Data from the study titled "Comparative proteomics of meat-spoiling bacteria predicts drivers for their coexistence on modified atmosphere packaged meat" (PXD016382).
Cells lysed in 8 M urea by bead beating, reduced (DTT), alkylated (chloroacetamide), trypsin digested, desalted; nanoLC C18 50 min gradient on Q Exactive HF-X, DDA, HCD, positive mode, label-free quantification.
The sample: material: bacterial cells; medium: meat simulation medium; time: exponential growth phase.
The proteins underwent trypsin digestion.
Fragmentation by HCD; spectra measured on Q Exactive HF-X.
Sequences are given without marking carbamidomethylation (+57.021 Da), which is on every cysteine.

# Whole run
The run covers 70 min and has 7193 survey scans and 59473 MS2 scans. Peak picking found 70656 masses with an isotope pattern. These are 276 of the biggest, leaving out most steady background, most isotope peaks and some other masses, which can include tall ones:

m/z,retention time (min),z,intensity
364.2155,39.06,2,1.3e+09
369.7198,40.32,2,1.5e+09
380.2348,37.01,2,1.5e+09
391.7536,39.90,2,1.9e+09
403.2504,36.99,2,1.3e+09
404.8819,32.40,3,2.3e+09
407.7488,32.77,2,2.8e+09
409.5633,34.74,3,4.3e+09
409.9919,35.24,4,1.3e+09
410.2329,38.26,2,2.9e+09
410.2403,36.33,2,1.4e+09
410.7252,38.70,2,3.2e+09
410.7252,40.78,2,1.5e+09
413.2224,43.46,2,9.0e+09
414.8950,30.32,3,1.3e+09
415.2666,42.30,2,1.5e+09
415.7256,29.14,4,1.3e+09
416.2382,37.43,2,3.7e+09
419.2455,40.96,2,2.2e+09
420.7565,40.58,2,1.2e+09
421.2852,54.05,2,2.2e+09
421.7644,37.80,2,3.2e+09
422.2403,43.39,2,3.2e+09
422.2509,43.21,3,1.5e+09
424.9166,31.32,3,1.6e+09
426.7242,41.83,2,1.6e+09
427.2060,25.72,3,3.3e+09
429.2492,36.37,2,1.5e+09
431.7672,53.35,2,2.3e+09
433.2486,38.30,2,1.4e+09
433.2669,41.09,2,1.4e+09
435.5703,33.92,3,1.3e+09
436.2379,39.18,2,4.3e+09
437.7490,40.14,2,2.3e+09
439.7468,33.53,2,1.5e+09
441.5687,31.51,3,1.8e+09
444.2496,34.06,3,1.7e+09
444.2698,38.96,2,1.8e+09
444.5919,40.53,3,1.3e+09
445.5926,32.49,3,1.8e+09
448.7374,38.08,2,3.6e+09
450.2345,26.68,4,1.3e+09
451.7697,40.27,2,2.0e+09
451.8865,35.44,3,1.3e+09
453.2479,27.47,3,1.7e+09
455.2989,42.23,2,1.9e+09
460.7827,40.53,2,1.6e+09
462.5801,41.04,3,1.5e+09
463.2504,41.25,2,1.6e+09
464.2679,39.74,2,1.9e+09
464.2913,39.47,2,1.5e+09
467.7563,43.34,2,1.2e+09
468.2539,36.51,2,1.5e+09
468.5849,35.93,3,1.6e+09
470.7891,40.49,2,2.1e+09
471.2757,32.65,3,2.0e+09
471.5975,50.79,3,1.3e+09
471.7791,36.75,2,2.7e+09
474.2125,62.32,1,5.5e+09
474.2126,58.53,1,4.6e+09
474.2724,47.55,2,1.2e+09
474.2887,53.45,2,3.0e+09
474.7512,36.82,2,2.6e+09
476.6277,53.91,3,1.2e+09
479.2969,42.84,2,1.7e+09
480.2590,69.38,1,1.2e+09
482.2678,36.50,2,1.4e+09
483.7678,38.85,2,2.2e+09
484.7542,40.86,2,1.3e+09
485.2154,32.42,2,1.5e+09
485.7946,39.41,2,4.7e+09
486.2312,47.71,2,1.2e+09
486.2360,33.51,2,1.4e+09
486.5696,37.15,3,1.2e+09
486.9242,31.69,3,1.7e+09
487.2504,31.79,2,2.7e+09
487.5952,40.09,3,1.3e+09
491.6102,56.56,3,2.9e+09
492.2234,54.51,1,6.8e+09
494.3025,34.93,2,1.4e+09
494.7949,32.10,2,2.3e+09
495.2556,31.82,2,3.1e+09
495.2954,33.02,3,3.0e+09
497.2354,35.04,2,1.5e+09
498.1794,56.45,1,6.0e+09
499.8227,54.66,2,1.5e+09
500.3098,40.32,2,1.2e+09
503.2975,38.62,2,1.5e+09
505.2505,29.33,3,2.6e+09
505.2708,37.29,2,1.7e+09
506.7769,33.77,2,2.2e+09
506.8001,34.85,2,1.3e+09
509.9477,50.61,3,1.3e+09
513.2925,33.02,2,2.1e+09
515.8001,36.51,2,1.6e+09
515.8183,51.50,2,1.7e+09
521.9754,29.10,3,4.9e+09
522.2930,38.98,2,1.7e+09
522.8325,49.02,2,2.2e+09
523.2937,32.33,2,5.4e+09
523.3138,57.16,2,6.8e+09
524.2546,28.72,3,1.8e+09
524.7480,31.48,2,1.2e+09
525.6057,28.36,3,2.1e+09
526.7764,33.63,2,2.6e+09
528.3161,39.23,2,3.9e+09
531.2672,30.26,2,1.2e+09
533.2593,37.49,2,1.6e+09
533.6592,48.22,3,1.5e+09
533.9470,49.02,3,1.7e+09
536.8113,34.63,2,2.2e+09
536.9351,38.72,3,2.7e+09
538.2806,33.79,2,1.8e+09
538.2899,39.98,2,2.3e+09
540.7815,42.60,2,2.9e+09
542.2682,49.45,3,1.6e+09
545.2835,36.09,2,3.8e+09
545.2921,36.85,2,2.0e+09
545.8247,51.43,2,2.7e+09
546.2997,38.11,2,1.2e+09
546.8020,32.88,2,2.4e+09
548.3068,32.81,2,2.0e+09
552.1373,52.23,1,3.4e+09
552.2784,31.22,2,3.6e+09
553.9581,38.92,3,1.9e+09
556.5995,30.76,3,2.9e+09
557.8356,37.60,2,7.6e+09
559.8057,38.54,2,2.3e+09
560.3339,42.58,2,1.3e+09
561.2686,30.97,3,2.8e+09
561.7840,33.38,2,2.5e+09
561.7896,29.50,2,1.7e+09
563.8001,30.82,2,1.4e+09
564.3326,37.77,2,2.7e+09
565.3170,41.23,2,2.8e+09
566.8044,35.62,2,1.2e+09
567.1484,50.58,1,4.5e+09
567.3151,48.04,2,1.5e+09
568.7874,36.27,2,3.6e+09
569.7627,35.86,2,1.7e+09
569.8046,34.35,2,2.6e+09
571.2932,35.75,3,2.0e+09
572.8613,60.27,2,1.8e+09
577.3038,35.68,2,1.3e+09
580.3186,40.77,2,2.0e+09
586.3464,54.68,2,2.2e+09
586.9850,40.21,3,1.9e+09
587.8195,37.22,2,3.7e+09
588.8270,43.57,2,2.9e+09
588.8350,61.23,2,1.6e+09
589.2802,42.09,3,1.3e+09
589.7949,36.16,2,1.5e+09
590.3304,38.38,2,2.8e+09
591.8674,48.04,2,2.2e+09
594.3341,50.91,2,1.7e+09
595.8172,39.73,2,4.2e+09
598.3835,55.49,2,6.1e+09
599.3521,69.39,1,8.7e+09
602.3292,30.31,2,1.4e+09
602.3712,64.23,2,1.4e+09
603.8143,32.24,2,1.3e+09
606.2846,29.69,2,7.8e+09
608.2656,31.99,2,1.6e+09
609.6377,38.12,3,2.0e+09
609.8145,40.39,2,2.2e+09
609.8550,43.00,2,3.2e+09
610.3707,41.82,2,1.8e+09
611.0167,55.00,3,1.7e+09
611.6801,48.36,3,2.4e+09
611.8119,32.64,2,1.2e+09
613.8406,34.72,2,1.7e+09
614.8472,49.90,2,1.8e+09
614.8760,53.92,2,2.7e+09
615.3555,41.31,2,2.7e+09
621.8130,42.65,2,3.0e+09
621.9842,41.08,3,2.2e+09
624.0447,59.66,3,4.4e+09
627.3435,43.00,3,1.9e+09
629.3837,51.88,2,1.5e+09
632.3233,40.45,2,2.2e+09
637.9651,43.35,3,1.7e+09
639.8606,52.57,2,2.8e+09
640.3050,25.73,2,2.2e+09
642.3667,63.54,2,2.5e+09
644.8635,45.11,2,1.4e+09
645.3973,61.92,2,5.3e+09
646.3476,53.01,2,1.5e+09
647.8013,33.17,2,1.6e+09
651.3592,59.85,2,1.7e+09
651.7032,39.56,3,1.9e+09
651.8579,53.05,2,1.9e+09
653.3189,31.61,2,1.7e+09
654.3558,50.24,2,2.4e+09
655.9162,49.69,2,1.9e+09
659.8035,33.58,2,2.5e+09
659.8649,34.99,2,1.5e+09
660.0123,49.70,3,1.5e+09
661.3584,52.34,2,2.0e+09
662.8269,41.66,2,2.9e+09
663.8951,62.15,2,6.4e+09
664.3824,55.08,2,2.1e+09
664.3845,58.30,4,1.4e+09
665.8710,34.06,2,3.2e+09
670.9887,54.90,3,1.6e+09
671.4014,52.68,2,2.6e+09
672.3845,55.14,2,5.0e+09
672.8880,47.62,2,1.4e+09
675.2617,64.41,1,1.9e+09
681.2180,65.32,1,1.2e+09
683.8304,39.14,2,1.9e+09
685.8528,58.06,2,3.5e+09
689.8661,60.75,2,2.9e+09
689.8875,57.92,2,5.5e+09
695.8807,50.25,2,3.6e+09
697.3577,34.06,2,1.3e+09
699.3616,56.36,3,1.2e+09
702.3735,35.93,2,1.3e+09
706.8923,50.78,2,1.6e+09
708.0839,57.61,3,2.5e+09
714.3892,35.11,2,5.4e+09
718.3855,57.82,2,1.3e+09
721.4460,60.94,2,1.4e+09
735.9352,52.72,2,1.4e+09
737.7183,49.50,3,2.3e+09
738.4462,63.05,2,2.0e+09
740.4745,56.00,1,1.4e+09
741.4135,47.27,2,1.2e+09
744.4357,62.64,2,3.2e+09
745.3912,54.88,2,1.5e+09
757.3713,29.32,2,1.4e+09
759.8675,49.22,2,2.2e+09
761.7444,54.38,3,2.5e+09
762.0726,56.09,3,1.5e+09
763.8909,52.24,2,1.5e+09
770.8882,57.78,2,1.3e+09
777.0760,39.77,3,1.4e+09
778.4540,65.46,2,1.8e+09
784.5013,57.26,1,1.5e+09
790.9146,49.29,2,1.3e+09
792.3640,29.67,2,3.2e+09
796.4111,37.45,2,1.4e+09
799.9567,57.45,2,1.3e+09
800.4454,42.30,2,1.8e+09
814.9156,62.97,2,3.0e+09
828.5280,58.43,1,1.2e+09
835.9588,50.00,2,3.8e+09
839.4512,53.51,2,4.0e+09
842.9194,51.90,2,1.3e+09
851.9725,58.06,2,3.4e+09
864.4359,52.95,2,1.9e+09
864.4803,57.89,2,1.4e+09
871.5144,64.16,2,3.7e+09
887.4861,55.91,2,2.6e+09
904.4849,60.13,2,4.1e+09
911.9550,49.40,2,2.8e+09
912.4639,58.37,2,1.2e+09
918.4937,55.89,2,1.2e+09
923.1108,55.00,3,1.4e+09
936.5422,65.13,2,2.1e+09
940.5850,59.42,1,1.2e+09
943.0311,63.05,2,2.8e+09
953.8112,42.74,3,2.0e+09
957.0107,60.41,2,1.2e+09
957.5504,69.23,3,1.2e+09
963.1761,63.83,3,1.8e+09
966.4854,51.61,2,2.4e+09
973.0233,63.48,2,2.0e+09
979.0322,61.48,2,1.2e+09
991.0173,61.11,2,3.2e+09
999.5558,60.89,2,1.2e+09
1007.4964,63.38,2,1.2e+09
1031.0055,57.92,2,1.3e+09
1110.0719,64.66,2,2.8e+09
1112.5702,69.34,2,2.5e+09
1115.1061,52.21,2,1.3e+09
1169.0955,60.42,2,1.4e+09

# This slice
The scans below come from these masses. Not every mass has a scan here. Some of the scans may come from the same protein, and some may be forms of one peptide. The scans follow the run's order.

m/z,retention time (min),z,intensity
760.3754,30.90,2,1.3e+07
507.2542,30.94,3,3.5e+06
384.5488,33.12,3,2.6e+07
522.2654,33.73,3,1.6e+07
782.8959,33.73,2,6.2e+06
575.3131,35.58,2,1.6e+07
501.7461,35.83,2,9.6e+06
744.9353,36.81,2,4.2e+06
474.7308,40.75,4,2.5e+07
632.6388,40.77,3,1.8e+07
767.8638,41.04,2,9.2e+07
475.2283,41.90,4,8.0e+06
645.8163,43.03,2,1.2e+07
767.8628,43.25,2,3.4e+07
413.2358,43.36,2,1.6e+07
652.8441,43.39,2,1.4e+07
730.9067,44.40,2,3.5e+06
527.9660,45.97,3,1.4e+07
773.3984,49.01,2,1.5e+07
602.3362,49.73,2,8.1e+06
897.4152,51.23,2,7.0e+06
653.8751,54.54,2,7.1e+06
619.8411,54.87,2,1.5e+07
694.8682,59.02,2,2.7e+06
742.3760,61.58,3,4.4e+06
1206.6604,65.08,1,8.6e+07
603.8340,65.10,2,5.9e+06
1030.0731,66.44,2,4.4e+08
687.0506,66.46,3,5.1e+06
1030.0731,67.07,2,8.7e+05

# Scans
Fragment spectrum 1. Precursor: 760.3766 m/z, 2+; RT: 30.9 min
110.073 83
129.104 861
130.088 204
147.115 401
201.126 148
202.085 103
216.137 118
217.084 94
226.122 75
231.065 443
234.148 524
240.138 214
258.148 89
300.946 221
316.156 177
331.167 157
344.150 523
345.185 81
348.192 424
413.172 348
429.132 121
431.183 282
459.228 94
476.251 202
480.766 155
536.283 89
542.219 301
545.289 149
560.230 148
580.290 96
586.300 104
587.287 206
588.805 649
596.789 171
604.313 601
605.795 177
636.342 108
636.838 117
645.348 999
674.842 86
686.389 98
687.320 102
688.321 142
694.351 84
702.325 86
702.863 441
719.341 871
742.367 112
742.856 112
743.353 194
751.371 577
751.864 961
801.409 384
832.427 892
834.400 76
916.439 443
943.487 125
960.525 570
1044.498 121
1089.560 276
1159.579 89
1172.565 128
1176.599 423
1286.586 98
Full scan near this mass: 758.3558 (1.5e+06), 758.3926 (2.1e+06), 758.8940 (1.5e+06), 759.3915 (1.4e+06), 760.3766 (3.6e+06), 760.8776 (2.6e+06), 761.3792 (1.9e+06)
Peptide call: DDLSEKIDQQNSK, probability 99%
Peak labels: y1-H2O (129.104), y1-NH3 (130.088), y1 (147.115), internal LS (201.126), internal NS (202.085), y2-H2O (216.137), internal SE (217.084), b2 (231.065), y2 (234.148), internal EK-H2O (240.138), internal EK (258.148), a3 (316.156), y3-NH3 (331.167), b3 (344.150), y3 (348.192), b4-H2O (413.172), b4 (431.183), y4-NH3 (459.228), y4 (476.251), y8++ (480.766), y9-H2O++ (536.283), b5-H2O (542.219), y9++ (545.289), b5 (560.230), y10-NH3++ (580.290), y5-H2O (586.300), y5-NH3 (587.287), y10++ (588.805), y5 (604.313), y11-H2O++ (636.342), y11-NH3++ (636.838), y11++ (645.348), b12++ (687.320), b6 (688.321), y12-NH3++ (694.351), y12++ (702.863), y6 (719.341), precursor-H2O++ (751.371), precursor-NH3++ (751.864), b7 (801.409), y7 (832.427), b8 (916.439), y8 (960.525), b9 (1044.498), y9 (1089.560), y10-NH3 (1159.579), b10 (1172.565), y10 (1176.599)

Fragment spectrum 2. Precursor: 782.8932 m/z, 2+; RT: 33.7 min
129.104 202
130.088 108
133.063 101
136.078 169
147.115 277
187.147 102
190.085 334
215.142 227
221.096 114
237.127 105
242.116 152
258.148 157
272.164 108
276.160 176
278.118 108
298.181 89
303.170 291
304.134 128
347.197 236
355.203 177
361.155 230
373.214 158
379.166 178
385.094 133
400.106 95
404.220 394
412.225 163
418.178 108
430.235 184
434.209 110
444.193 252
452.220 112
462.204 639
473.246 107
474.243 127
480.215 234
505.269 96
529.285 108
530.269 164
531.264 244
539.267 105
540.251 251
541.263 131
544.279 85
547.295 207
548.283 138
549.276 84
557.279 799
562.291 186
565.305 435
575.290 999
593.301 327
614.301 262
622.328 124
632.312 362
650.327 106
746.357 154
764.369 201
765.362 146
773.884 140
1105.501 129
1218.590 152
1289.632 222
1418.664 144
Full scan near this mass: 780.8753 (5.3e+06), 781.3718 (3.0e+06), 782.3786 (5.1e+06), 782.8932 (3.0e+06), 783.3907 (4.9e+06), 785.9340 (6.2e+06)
Peptide call: ATAEGERDQFLAEK, probability 90%
Peak labels: y1-H2O (129.104), y1-NH3 (130.088), y1 (147.115), y2-H2O (258.148), y2 (276.160), y3 (347.197), precursor-H2O++ (773.884), b10 (1105.501), b11 (1218.590), b12 (1289.632), b13 (1418.664)

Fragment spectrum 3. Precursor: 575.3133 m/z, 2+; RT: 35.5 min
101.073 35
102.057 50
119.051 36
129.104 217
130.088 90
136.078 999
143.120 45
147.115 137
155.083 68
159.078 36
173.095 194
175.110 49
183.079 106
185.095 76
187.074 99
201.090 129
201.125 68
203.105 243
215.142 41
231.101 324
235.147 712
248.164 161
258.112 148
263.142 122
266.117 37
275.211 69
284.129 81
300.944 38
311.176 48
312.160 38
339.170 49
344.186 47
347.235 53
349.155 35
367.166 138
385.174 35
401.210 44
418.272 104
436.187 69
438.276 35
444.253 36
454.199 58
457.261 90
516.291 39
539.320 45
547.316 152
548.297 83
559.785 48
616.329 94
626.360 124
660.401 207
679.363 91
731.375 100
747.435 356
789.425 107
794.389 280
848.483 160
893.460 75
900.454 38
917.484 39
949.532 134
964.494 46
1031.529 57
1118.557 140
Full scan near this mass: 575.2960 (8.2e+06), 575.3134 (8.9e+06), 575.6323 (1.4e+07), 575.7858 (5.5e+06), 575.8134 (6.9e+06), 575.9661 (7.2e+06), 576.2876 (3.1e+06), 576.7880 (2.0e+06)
Peptide call: EATTSLEAVTK, probability 99%
Peak labels: a1 (102.057), y1-H2O (129.104), y1-NH3 (130.088), y1 (147.115), a2 (173.095), b2-H2O (183.079), b2 (201.090), y2 (248.164), b3-H2O (284.129), y3 (347.235), b4-H2O (385.174), internal SLEA (401.210), y4 (418.272), y5 (547.316), y6 (660.401), y7 (747.435), y8 (848.483), y9 (949.532)
Probably co-isolated: YVTELSNQYSTYKK/3 at m/z 575.30, with b2 (263.142), y2 (275.211), y3 (438.276), y5 (626.360), y6 (789.425), y7 (917.484), y8 (1031.529), y9 (1118.557)

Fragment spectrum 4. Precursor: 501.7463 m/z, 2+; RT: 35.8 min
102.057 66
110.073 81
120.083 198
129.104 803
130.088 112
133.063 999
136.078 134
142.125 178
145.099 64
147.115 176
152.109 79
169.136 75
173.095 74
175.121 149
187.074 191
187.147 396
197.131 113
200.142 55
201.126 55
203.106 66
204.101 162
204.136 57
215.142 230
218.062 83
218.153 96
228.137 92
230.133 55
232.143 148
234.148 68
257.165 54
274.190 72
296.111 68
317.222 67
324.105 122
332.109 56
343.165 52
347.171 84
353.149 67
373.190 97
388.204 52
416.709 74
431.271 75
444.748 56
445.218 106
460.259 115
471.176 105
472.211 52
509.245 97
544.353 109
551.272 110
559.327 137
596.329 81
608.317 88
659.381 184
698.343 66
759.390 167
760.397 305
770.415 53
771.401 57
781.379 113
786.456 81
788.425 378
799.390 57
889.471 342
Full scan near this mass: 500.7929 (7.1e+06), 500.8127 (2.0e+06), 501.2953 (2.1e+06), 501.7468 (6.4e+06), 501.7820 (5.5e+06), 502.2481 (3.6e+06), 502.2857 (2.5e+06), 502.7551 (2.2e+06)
Peptide call: KVCYFTAN, probability 98%
Peak labels: imm F (120.083), y1 (133.063), imm Y (136.078), y2-NH3 (187.074), y2 (204.101), b3 (388.204), internal CYF (471.176), b4 (551.272), b5 (698.343), a6 (771.401), b6-H2O (781.379), b6 (799.390)

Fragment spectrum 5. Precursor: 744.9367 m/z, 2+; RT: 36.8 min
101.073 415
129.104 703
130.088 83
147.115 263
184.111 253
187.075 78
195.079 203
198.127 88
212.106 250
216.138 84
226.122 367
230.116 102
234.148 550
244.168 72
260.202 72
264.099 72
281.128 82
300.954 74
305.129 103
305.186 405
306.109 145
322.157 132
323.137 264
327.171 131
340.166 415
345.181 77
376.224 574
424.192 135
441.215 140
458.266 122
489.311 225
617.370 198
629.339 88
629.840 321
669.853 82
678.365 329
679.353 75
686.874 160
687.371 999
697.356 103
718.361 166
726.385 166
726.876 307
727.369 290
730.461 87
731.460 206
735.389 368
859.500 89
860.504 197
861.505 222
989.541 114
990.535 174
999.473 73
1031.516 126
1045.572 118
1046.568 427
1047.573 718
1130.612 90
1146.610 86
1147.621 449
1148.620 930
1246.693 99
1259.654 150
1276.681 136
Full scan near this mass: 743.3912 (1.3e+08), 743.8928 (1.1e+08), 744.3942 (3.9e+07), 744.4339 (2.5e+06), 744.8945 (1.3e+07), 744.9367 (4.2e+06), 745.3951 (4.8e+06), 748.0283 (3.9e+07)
Peptide call: KIAQESAVATLAASK as its M+1 isotope, probability 90%
Peak labels: imm Q (101.073), y1-H2O (129.104), y1-NH3 (130.088), y1 (147.115), y2-H2O (216.138), y2 (234.148), y3 (305.186), y4 (376.224), y5 (489.311), y11 (1047.573)

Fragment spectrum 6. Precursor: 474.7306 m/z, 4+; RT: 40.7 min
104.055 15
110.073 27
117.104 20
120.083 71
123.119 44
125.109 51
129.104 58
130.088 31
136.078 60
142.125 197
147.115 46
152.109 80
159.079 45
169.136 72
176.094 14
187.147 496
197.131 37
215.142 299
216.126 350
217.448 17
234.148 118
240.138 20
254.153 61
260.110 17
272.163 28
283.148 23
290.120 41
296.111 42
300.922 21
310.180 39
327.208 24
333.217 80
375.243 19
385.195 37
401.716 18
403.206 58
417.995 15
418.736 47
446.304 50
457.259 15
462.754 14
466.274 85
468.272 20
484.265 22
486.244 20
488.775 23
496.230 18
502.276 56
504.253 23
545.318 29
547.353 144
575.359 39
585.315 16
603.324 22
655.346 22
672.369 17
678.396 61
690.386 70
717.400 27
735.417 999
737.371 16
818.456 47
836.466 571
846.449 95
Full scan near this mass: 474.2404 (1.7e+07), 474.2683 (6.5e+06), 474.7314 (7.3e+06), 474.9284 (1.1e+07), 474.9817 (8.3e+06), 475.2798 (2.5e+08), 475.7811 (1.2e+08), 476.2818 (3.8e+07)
Peptide call: VCYFTANHIDHIDYK, probability 90%
Peak labels: imm H (110.073), imm F (120.083), y1-NH3 (130.088), imm Y (136.078), y1 (147.115), b2 (260.110), y2 (310.180), y12++ (737.371)

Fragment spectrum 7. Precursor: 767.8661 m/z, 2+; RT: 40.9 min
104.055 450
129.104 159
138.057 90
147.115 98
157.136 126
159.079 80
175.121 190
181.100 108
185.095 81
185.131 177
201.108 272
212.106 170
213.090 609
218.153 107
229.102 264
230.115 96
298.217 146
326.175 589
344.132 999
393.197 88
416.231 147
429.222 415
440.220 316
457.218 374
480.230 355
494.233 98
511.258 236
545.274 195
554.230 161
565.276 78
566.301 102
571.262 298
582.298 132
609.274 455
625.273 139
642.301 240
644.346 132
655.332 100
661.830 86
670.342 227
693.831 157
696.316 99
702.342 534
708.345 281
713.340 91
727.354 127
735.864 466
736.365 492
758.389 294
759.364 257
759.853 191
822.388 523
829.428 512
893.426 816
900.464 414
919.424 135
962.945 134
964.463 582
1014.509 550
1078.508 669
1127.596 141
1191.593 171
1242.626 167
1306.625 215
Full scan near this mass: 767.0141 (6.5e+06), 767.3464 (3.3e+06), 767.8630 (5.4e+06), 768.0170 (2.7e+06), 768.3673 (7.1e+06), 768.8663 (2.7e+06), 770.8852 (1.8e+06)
Peptide call: MPDLNAANVESAM[+15.9949]R, probability 99%
Peak labels: imm M (104.055), internal SA (159.079), y1 (175.121), internal PD-CO (185.095), a2 (201.108), internal PD (213.090), b2 (229.102), internal PDL (326.175), b3 (344.132), y3 (393.197), y4-CH4SO (416.231), a4 (429.222), internal PDLN (440.220), b4 (457.218), y4 (480.230), internal PDLNA (511.258), y5-CH4SO (545.274), b5-NH3 (554.230), b5 (571.262), internal PDLNAA (582.298), y5 (609.274), b6-NH3 (625.273), b6 (642.301), y6-CH4SO (644.346), y13-CH4SO++ (670.342), y13-NH3++ (693.831), b7-NH3 (696.316), y13++ (702.342), y6 (708.345), b7 (713.340), precursor-CH4SO++ (735.864), precursor-CH4SO++ 13C (736.365), y7-CH4SO (758.389), y7 (822.388), y8-CH4SO (829.428), y8 (893.426), y9-CH4SO (900.464), y9 (964.463), y10-CH4SO (1014.509), y10 (1078.508), y11-CH4SO (1127.596), y11 (1191.593), y12-CH4SO (1242.626), y12 (1306.625)

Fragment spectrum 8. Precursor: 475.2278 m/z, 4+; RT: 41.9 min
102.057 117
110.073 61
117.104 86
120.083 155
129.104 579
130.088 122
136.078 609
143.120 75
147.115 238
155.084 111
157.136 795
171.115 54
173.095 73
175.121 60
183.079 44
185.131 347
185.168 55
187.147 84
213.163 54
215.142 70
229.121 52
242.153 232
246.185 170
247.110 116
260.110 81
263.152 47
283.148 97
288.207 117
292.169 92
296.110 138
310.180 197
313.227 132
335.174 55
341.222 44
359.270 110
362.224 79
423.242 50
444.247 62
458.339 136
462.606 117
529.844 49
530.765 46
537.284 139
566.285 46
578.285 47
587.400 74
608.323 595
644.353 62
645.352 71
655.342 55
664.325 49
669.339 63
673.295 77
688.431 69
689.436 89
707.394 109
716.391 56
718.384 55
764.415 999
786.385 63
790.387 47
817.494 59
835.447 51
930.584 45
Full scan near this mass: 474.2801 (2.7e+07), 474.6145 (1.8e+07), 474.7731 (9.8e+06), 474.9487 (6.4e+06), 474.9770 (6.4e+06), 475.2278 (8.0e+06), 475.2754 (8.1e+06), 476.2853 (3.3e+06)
Peptide call: VCYFTAN[+0.9840]HIDHIDYK as its M+1 isotope, probability 25%
Peak labels: imm H (110.073), imm F (120.083), y1-H2O (129.104), y1-NH3 (130.088), imm Y (136.078), y1 (147.115), b2 (260.110), y2-H2O (292.169), y2 (310.180), y9++ (578.285), y11++ (664.325), y6 (790.387)

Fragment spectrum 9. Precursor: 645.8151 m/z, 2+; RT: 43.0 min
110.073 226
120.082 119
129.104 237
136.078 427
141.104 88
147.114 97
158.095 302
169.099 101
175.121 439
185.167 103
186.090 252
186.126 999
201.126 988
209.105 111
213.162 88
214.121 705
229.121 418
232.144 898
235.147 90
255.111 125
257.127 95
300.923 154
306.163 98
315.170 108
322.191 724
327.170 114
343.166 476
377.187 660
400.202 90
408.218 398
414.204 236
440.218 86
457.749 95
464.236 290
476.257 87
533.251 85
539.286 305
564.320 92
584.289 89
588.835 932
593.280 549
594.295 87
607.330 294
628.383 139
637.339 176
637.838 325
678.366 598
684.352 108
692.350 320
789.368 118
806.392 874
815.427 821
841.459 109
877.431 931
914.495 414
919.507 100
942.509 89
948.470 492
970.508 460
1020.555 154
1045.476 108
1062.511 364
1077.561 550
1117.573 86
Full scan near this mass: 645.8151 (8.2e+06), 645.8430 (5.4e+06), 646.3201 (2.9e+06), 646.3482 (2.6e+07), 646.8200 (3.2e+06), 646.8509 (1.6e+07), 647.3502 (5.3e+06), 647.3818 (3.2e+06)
Relative to scan 7, the neutral mass is about 244.10 Da lighter. Recurring here: that scan's y1. Shifted by that mass: scan 7's y6 to 464.236 (y4 here), y12 to 1062.511 (y10 here).
Peptide call: DLNAANVESAMR, probability 99%
Peak labels: y1-NH3 (158.095), y1 (175.121), a2 (201.126), b2 (229.121), internal NAA (257.127), y2 (306.163), a3 (315.170), b3 (343.166), b4 (414.204), y4 (464.236), y5 (593.280), y6 (692.350), y7-NH3 (789.368), y7 (806.392), y8 (877.431), y9 (948.470), y10 (1062.511)

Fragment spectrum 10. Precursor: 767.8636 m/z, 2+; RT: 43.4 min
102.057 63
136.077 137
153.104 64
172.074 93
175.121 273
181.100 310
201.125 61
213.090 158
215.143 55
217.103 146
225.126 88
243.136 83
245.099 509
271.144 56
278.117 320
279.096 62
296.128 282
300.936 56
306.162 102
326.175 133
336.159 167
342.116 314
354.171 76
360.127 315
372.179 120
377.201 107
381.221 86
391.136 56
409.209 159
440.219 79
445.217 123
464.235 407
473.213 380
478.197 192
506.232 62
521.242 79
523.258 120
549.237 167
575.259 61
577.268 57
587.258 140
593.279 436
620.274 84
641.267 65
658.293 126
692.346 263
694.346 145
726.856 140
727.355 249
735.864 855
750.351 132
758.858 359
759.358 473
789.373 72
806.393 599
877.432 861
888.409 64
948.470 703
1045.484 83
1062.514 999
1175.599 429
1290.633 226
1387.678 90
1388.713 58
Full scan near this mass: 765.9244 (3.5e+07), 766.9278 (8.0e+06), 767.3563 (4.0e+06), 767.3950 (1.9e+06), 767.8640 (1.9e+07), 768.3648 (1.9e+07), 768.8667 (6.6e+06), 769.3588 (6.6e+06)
Relative to scan 9, the neutral mass is about 244.10 Da heavier. Shared peaks include that scan's y2, y4, y5, y6, y7, y8, y9 and y10. Moved by the same mass: scan 9's b2 to 473.213 (b4 here), b3 to 587.258 (b5 here), b4 to 658.293 (b6 here).
Peptide call: M[+15.9949]PDLNAANVESAMR, probability 99%
Peak labels: imm E (102.057), y1 (175.121), b2-CH4SO (181.100), internal PD (213.090), a2 (217.103), b2 (245.099), b3-CH4SO (296.128), y2 (306.162), internal PDL (326.175), b3-H2O (342.116), b3 (360.127), y3 (377.201), internal PDLN (440.219), a4 (445.217), y4 (464.235), b4 (473.213), b5-CH4SO (523.258), b5 (587.258), y5 (593.279), b6-NH3 (641.267), b6 (658.293), y6 (692.346), y13++ (694.346), precursor-CH4SO++ (735.864), precursor-H2O++ (758.858), precursor-H2O++ 13C (759.358), y7-NH3 (789.373), y7 (806.393), y8 (877.432), y9 (948.470), y10-NH3 (1045.484), y10 (1062.514), y11 (1175.599), y12 (1290.633), y13 (1387.678)

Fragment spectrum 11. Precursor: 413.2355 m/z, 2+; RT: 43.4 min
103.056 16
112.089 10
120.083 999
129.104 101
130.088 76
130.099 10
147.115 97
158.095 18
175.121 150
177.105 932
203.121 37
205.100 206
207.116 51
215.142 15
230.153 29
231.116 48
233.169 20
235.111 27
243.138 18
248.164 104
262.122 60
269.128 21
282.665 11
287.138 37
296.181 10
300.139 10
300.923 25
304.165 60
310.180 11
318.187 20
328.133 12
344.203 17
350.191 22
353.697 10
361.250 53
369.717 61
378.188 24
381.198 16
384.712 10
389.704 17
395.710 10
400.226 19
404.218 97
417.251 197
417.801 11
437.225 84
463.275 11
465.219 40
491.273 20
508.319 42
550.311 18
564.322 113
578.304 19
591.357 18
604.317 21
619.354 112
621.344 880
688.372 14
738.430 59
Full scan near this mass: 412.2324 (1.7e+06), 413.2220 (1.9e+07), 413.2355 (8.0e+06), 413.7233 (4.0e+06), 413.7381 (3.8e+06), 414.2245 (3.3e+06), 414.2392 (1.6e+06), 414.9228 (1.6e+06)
Peptide call: SFT[-18.0106]FITK, probability 90%
Peak labels: imm F (120.083), y1-H2O (129.104), y1-NH3 (130.088), y1 (147.115), a2 (207.116), y2-H2O (230.153), b2 (235.111), y2 (248.164), y5++ (296.181), b3-H2O (300.139), internal T[-18.0106]FI (344.203), y3 (361.250), y6++ (369.717), internal FT[-18.0106]F (378.188), a4 (437.225), b4 (465.219), internal FT[-18.0106]FI (491.273), y4 (508.319), a5 (550.311), b5 (578.304), y5 (591.357), y6 (738.430)

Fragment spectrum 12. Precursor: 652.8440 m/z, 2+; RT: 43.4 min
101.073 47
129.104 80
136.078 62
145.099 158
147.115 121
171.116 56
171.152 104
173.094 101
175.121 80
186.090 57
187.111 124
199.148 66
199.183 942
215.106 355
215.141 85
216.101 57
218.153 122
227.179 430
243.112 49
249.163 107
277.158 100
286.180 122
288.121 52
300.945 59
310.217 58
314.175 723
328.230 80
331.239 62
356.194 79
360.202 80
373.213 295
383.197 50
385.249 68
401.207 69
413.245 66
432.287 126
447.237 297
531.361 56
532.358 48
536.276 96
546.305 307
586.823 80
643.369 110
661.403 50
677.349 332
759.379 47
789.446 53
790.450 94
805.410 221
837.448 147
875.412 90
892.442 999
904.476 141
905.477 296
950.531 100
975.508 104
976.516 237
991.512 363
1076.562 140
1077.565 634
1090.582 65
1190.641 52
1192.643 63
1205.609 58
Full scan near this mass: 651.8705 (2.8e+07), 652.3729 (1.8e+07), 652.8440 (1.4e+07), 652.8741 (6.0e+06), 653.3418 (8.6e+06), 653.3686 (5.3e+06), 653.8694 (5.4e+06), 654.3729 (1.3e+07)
Peptide call: VDVVSQMVSANR, probability 99%
Peak labels: imm Q (101.073), internal VV-CO (171.152), y1 (175.121), internal AN (186.090), a2 (187.111), internal VV (199.148), b2 (215.106), internal SQ (216.101), a3 (286.180), b3 (314.175), y3 (360.202), a4 (385.249), internal DVVS (401.207), b4 (413.245), y4 (447.237), y5 (546.305), y6 (677.349), b7 (759.379), y7 (805.410), y8-NH3 (875.412), y8 (892.442), y9 (991.512), y10 (1090.582), y11 (1205.609)
Probably co-isolated: LLTADEEVTLAK/2 at m/z 651.87, with y1 (147.115), y2 (218.153), b2 (227.179), y3 (331.239), y4 (432.287), y7 (789.446), y8 (904.476), y9 (975.508), y10 (1076.562)

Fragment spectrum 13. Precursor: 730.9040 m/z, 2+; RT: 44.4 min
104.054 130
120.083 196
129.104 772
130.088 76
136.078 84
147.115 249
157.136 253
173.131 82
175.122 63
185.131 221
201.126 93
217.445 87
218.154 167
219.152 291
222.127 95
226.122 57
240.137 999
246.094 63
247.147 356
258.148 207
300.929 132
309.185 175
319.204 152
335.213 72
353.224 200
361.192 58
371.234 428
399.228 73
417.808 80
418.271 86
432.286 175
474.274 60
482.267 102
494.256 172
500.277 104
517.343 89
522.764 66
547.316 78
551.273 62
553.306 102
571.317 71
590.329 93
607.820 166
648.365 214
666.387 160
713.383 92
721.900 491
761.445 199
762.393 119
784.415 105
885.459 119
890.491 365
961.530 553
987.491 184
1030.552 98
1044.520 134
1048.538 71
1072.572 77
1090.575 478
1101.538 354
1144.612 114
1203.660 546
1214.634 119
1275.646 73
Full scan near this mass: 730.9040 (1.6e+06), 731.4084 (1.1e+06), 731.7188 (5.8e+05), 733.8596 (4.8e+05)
Peptide call: EKLEAEITDLTAK, probability 99%
Peak labels: y1-H2O (129.104), y1-NH3 (130.088), y1 (147.115), y2-NH3 (201.126), y2 (218.154), b2-H2O (240.137), b2 (258.148), y3 (319.204), b3-H2O (353.224), b3 (371.234), y4 (432.286), b4-H2O (482.267), b4 (500.277), y5 (547.316), b5-H2O (553.306), b5 (571.317), y6 (648.365), y12++ (666.387), precursor-H2O++ (721.900), y7 (761.445), y8 (890.491), y9 (961.530), y10-H2O (1072.572), y10 (1090.575), y11 (1203.660)
Probably co-isolated: FVIGGPQGDSGLTGR/2 at m/z 730.89, with y1 (175.122), b2 (247.147), b5 (474.274), y6 (590.329), y11 (1044.520), y12 (1101.538), y13 (1214.634)

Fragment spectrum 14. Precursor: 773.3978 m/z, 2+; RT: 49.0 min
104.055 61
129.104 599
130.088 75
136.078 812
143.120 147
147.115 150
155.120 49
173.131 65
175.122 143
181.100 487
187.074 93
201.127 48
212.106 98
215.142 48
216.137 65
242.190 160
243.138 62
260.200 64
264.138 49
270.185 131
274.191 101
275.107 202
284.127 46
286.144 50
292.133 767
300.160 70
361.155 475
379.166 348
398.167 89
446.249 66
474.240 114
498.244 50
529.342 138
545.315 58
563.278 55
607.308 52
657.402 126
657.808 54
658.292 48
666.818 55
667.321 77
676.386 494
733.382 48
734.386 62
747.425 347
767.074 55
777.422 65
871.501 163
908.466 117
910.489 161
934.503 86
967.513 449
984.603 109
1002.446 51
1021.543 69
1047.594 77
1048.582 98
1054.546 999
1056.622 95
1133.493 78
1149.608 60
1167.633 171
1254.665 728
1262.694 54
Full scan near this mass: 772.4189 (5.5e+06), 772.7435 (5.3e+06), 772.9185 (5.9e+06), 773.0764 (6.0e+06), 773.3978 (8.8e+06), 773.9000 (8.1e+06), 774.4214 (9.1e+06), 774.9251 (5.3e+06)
Peptide call: YQSISGYAPSFAVR, probability 99%
Peak labels: imm Y (136.078), internal SI-CO (173.131), y1 (175.122), internal SI (201.127), a2 (264.138), y2 (274.191), b2-NH3 (275.107), b2 (292.133), b3-H2O (361.155), b3 (379.166), b4-H2O (474.240), y6 (676.386), y7 (747.425), y8 (910.489), y9 (967.513), y10 (1054.546), y11 (1167.633), y12 (1254.665)

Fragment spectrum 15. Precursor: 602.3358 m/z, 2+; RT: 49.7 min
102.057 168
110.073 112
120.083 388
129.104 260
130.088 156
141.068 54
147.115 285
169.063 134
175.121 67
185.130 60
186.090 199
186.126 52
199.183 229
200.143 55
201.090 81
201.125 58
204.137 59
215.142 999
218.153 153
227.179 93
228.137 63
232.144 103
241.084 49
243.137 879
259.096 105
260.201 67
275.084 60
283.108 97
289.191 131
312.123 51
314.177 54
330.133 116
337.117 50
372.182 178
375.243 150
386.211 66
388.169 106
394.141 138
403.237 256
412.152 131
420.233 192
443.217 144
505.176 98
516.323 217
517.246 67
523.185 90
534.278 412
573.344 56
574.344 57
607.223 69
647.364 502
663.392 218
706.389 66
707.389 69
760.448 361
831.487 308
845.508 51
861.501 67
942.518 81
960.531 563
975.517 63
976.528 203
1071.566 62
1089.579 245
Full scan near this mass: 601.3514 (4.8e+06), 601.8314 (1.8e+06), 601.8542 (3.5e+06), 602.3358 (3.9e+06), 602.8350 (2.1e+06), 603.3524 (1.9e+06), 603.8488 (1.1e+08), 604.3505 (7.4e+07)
Peptide call: IEEALLNCLK as its M+1 isotope, probability 90%
Peak labels: imm E (102.057), y1-H2O (129.104), y1-NH3 (130.088), y1 (147.115), internal AL (185.130), internal LL-CO (199.183), internal LN-CO (200.143), internal EA (201.090), a2 (215.142), internal LL (227.179), internal LN (228.137), internal EE-H2O (241.084), b2 (243.137), internal EE (259.096), y2 (260.201), internal NC (275.084), internal EEA-H2O (312.123), internal EAL (314.177), internal EEA (330.133), b3 (372.182), internal LNC (388.169), y3 (420.233), b4 (443.217), y4-NH3 (517.246), y4 (534.278), y5 (647.364), y6 (760.448), y7 (831.487), y8-H2O (942.518), y8 (960.531), y9-H2O (1071.566), y9 (1089.579)

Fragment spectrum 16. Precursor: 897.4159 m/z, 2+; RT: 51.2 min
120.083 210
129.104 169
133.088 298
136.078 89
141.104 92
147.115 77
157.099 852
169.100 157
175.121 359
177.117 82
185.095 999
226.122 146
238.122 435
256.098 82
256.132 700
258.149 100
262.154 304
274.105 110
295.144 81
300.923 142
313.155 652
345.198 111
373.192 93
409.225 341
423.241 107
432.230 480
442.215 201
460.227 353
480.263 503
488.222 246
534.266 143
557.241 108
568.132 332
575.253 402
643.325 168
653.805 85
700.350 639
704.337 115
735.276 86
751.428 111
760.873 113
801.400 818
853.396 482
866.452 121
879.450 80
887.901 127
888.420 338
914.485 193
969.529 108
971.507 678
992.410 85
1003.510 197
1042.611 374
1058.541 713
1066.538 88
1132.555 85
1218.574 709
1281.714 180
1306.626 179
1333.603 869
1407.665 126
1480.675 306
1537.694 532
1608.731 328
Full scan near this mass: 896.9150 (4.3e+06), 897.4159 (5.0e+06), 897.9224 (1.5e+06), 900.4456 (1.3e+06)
Peptide call: SPAGFDCSGLTGYAFSR as its M+1 isotope, probability 99%
Peak labels: imm F (120.083), imm Y (136.078), internal PA-CO (141.104), a2 (157.099), internal PA (169.100), y1 (175.121), b2 (185.095), internal PAG (226.122), b3-H2O (238.122), b3 (256.132), internal SGL (258.149), y2 (262.154), b4-H2O (295.144), b4 (313.155), internal PAGF (373.192), y3 (409.225), a5 (432.230), b5-H2O (442.215), b5 (460.227), y4 (480.263), internal PAGFD (488.222), b6-H2O (557.241), b6 (575.253), y5 (643.325), y6 (700.350), y7 (801.400), y16++ (853.396), precursor-H2O++ (887.901), y8 (914.485), y9 (971.507), y10 (1058.541), y11 (1218.574), y12 (1333.603), y13 (1480.675), y14 (1537.694), y15 (1608.731)

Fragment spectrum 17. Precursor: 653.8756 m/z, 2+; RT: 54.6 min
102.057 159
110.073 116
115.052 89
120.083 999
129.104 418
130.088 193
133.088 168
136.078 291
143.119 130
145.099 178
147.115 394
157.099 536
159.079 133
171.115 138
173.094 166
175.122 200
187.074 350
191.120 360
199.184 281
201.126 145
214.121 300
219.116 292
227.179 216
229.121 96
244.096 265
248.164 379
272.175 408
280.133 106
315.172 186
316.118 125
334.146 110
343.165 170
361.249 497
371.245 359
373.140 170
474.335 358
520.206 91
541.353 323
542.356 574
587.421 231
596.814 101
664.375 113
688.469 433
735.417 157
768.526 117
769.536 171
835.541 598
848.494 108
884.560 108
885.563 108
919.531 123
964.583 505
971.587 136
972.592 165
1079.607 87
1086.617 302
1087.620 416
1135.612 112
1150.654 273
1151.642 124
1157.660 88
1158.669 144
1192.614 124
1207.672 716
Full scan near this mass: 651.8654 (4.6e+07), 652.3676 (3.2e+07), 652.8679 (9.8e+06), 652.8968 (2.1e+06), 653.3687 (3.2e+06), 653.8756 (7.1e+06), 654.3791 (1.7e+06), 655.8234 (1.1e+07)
Peptide call: VGGEEFTIILTK, probability 99%
Peak labels: imm E (102.057), internal GG (115.052), imm F (120.083), a2 (129.104), y1-NH3 (130.088), y1 (147.115), b2 (157.099), internal GE-CO (159.079), internal GE (187.074), internal II-CO (199.184), b3 (214.121), internal II (227.179), internal GGE (244.096), y2 (248.164), a4 (315.172), internal GEE (316.118), b4 (343.165), y3 (361.249), internal GGEE (373.140), y4 (474.335), y5 (587.421), y6 (688.469), y7 (835.541), y8 (964.583), y10 (1150.654), y11 (1207.672)

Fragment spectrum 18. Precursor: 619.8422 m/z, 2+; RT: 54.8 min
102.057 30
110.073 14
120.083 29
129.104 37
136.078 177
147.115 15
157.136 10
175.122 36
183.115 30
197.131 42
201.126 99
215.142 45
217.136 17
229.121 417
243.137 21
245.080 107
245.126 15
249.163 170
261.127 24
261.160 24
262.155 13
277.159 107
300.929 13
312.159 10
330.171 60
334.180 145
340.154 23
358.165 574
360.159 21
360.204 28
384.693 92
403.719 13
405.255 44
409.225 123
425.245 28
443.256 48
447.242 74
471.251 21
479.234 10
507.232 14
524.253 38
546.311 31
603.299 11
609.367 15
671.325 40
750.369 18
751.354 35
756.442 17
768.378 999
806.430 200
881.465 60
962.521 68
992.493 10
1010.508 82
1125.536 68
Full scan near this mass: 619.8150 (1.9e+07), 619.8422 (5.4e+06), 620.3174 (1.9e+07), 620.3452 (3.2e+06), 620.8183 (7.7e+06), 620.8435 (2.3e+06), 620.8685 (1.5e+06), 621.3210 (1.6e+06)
Peptide call: YLGVPYVWGGK, probability 99%
Peak labels: y1-H2O (129.104), imm Y (136.078), y1 (147.115), a2 (249.163), y3 (261.160), b2 (277.159), b3 (334.180), y7++ (403.719), y4 (447.242), y5 (546.311), internal PYVWG (603.299), y7 (806.430), y9 (962.521)
Probably co-isolated: IDEIPFDFSR/2 at m/z 619.82, with y1 (175.122), b2 (229.121), y2 (262.155), b3 (358.165), y3 (409.225), b4 (471.251), y4 (524.253), y5 (671.325), y6 (768.378), y7 (881.465), y8 (1010.508), y9 (1125.536)

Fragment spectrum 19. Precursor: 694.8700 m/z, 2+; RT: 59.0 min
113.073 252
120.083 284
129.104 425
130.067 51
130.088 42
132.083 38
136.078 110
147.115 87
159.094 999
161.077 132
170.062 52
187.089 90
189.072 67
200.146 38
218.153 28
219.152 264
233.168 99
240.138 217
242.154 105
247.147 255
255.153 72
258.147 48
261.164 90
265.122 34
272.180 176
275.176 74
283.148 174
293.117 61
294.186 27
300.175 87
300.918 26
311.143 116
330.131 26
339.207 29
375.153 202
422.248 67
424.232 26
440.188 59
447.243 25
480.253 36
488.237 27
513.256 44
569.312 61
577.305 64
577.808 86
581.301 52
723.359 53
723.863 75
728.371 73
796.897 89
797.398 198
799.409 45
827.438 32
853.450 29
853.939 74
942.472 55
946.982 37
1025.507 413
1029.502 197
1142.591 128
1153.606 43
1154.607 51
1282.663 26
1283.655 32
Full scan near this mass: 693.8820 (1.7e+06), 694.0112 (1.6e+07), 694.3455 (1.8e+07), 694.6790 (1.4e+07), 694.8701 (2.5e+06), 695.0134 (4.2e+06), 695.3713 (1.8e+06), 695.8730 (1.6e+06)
Peptide call: VFISDVFTGEFK, probability 99%
Peak labels: imm F (120.083), y1-H2O (129.104), y1-NH3 (130.088), y1 (147.115), a2 (219.152), b2 (247.147), y2 (294.186), y4 (480.253), y5 (581.301), y6 (728.371), y7 (827.438), y8 (942.472), y9 (1029.502), y10 (1142.591)
Probably co-isolated: GMWLFYEKPETEFFGAK/3 at m/z 694.01, with b2 (189.072), y2 (218.153), y3 (275.176), b3 (375.153), y4 (422.248), b4 (488.237), y5 (569.312), y7 (799.409), y9 (1025.507), y10 (1153.606)

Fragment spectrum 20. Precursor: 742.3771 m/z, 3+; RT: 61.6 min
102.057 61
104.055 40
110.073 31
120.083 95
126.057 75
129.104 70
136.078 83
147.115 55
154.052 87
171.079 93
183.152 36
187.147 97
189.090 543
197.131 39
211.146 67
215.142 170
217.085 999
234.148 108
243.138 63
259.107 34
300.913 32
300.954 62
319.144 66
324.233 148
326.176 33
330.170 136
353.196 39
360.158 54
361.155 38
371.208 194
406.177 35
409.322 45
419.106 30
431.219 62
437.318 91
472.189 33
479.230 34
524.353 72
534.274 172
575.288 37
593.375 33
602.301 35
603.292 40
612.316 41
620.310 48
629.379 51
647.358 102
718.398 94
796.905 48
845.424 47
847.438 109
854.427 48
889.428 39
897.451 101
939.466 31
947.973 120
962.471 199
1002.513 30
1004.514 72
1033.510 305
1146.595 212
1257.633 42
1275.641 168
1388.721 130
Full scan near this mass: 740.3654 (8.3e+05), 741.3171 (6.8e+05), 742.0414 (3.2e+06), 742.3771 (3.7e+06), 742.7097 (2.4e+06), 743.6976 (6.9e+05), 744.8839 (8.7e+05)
Peptide call: SEITSNGFLELADEALYHSK as its M+1 isotope, probability 99%
Peak labels: imm E (102.057), imm H (110.073), imm F (120.083), y1-H2O (129.104), imm Y (136.078), y1 (147.115), internal IT-CO (187.147), a2 (189.090), internal IT-H2O (197.131), internal IT (215.142), b2 (217.085), y2 (234.148), internal EI (243.138), internal SNG (259.107), internal NGF (319.144), b3 (330.170), y3-H2O (353.196), internal TSNG (360.158), y3 (371.208), internal SNGF (406.177), b4 (431.219), y4 (534.274), y5 (647.358), y6 (718.398), y14++ (796.905), y15-NH3++ (845.424), y7 (847.438), y16++ (897.451), y17-NH3++ (939.466), y17++ (947.973), y8 (962.471), y18++ (1004.514), y9 (1033.510), y10 (1146.595), y11-H2O (1257.633), y11 (1275.641), y12 (1388.721)

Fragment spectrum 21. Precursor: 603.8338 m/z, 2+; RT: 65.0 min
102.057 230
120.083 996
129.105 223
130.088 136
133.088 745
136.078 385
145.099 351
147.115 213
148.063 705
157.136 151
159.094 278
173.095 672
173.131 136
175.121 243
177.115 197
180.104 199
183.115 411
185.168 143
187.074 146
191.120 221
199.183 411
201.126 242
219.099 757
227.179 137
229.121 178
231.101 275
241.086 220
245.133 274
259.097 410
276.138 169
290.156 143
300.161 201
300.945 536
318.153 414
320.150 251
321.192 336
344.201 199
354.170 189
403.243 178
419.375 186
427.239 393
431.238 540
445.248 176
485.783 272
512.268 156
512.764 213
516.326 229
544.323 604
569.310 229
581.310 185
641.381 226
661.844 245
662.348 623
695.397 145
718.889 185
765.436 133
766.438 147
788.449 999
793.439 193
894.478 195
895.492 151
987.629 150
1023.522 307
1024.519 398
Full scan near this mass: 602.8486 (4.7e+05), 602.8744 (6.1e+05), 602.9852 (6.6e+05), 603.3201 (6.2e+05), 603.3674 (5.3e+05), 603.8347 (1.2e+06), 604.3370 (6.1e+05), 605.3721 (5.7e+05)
Peptide call: IM[+15.9949]GLLPFVTAE, probability 99%
Peak labels: imm E (102.057), imm F (120.083), y1 (148.063), y2 (219.099), a3 (290.156), b3 (318.153), y3 (320.150), internal PFV (344.201), a4 (403.243), b4 (431.238), internal PFVT (445.248), a5 (516.326), b5 (544.323), b6 (641.381), b7 (788.449)
Probably co-isolated: EELIDAIEEALKYDR/3 at m/z 602.98, with y1 (175.121), b2 (259.097), y4 (581.310), y6 (765.436), y7 (894.478), y8 (1023.522)

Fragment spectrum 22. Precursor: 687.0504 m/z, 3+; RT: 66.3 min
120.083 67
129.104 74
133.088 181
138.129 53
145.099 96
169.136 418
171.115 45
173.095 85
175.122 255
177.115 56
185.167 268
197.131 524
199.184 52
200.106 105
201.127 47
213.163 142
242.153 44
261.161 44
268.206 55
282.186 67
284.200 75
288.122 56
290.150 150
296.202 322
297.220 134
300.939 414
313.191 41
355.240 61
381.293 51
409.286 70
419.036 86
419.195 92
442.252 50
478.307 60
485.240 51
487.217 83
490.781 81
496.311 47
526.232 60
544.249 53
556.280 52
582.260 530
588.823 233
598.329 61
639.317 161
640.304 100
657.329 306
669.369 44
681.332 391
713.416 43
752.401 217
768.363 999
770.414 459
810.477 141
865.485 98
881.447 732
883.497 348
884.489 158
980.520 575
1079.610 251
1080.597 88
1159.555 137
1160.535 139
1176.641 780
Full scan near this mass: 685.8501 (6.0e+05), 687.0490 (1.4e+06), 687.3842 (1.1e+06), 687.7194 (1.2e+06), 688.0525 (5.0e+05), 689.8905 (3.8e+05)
Peptide call: TADQAGLIIPVVISVYEDR, probability 99%
Peak labels: a2 (145.099), internal PV-CO (169.136), internal GL (171.115), b2 (173.095), y1 (175.122), internal VI-CO (185.167), internal PV (197.131), internal QA (200.106), internal IS (201.127), internal VI (213.163), internal AGL (242.153), internal GLI (284.200), b3 (288.122), y2 (290.150), internal PVV (296.202), internal AGLI (355.240), internal IPVV (409.286), y3 (419.195), b5 (487.217), b6-H2O (526.232), b6 (544.249), y4 (582.260), y10++ (588.823), b7-H2O (639.317), b7-NH3 (640.304), b7 (657.329), y5 (681.332), b8-H2O (752.401), y6 (768.363), b8 (770.414), b9-H2O (865.485), y7 (881.447), b9 (883.497), y8 (980.520), b11 (1079.610), y10 (1176.641)

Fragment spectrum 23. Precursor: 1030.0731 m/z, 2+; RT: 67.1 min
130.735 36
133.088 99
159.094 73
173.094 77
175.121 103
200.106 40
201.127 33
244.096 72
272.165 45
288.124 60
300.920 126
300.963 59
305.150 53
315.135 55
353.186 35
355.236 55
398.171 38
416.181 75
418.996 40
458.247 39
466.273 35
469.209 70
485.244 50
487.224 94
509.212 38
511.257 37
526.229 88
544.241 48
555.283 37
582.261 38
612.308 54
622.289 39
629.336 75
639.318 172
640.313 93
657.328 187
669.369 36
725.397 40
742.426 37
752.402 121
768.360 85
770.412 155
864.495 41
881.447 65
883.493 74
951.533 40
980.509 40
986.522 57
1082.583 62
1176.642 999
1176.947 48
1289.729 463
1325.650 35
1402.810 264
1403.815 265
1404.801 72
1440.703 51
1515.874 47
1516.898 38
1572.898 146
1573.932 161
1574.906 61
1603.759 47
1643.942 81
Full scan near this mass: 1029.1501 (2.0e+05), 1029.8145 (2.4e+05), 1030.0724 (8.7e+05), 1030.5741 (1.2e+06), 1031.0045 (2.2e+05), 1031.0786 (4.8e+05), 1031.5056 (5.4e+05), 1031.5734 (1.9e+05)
Same neutral mass as scan 22, at another charge. Shared peaks include scan 22's b8, b9, y1, y4, y6, y7, y8 and y10.
Peptide call: TADQAGLIIPVVISVYEDR, probability 99%
Peak labels: b2 (173.094), y1 (175.121), internal QA (200.106), internal DQ (244.096), b3 (288.124), internal ADQ (315.135), internal AGLI (355.236), b4-H2O (398.171), b4 (416.181), b5-H2O (469.209), b5 (487.224), b6-H2O (526.229), b6 (544.241), y4 (582.261), a7 (629.336), b7-H2O (639.318), b7-NH3 (640.313), b7 (657.328), b8-H2O (752.402), y6 (768.360), b8 (770.412), y7 (881.447), b9 (883.493), y8 (980.509), y10 (1176.642), y11 (1289.729), y12 (1402.810), y12 13C (1403.815), y13 (1515.874), y14 (1572.898), y15 (1643.942)
Probably co-isolated: TVAWYDNEMSYTAQLIR/2 at m/z 1031.00, with b2 (201.127), b3 (272.165), b4 (458.247), y8 (951.533), y9 (1082.583), y12 (1440.703), y13 (1603.759)

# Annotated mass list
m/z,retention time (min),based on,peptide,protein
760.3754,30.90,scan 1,DDLSEKIDQQNSK,Secreted cell wall DL-endopeptidase (A0A2R8A3L5)
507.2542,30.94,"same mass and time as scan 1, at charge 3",DDLSEKIDQQNSK,Secreted cell wall DL-endopeptidase (A0A2R8A3L5)
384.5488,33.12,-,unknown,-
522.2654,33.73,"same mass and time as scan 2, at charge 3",ATAEGERDQFLAEK,Secreted cell wall DL-endopeptidase (A0A2R8A3L5)
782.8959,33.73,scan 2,ATAEGERDQFLAEK,Secreted cell wall DL-endopeptidase (A0A2R8A3L5)
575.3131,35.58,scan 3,EATTSLEAVTK,Secreted cell wall DL-endopeptidase (A0A2R8A3L5)
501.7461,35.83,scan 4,KVCYFTAN,rpsR
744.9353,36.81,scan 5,KIAQESAVATLAASK as its M+1 isotope,Secreted cell wall DL-endopeptidase (A0A2R8A3L5)
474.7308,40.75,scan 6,VCYFTANHIDHIDYK,rpsR
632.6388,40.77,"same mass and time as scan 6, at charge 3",VCYFTANHIDHIDYK,rpsR
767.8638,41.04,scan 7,MPDLNAANVESAM[+15.9949]R,rplK
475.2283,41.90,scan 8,VCYFTAN[+0.9840]HIDHIDYK as its M+1 isotope (only a guess),"rpsR, if the peptide is right"
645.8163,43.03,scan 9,DLNAANVESAMR,rplK
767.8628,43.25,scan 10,M[+15.9949]PDLNAANVESAMR,rplK
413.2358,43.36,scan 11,SFT[-18.0106]FITK,rplK
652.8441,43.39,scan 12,VDVVSQMVSANR,Secreted cell wall DL-endopeptidase (A0A2R8A3L5)
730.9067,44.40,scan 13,EKLEAEITDLTAK,Secreted cell wall DL-endopeptidase (A0A2R8A3L5)
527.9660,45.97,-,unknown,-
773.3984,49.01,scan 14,YQSISGYAPSFAVR,Secreted cell wall DL-endopeptidase (A0A2R8A3L5)
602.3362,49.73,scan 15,IEEALLNCLK as its M+1 isotope,Mga helix-turn-helix domain-containing protein (A0A2R8A2X8)
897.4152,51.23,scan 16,SPAGFDCSGLTGYAFSR as its M+1 isotope,Secreted cell wall DL-endopeptidase (A0A2R8A3L5)
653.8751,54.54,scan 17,VGGEEFTIILTK,GGDEF domain-containing protein (A0A7Z8D0U9)
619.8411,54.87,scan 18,YLGVPYVWGGK,Secreted cell wall DL-endopeptidase (A0A2R8A3L5)
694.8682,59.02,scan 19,VFISDVFTGEFK,GGDEF domain-containing protein (A0A7Z8D0U9)
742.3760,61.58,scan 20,SEITSNGFLELADEALYHSK as its M+1 isotope,GGDEF domain-containing protein (A0A7Z8D0U9)
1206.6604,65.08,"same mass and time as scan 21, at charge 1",IM[+15.9949]GLLPFVTAE,rpsR
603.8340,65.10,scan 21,IM[+15.9949]GLLPFVTAE,rpsR
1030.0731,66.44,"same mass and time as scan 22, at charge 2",TADQAGLIIPVVISVYEDR,rplK
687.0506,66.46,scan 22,TADQAGLIIPVVISVYEDR,rplK
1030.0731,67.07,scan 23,TADQAGLIIPVVISVYEDR,rplK

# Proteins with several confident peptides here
- Scans 1, 2, 3, 5, 12, 13, 14, 16 and 18: 9 peptides of Secreted cell wall DL-endopeptidase (CKN69_04625, A0A2R8A3L5). These scans cover residues 28-40, 50-60, 84-96, 136-147, 192-220, 291-318 and 381-394 of its 397 residues.
- Scans 4, 6 and 21: 3 peptides of Small ribosomal subunit protein bS18 (rpsR, A0A2R8A482). These scans cover residues 13-28 and 68-78 of its 78 residues. Scan 8 may belong here too.
- Scans 7, 9, 10, 11, 22 and 23: 4 peptides of Large ribosomal subunit protein uL11 (rplK, A0A4V3J033). These scans cover residues 62-87 and 129-142 of its 157 residues.
- Scans 17, 19 and 20: 3 peptides of GGDEF domain-containing protein (CKN69_00085, A0A7Z8D0U9). These scans cover residues 290-301, 347-366 and 373-384 of its 384 residues.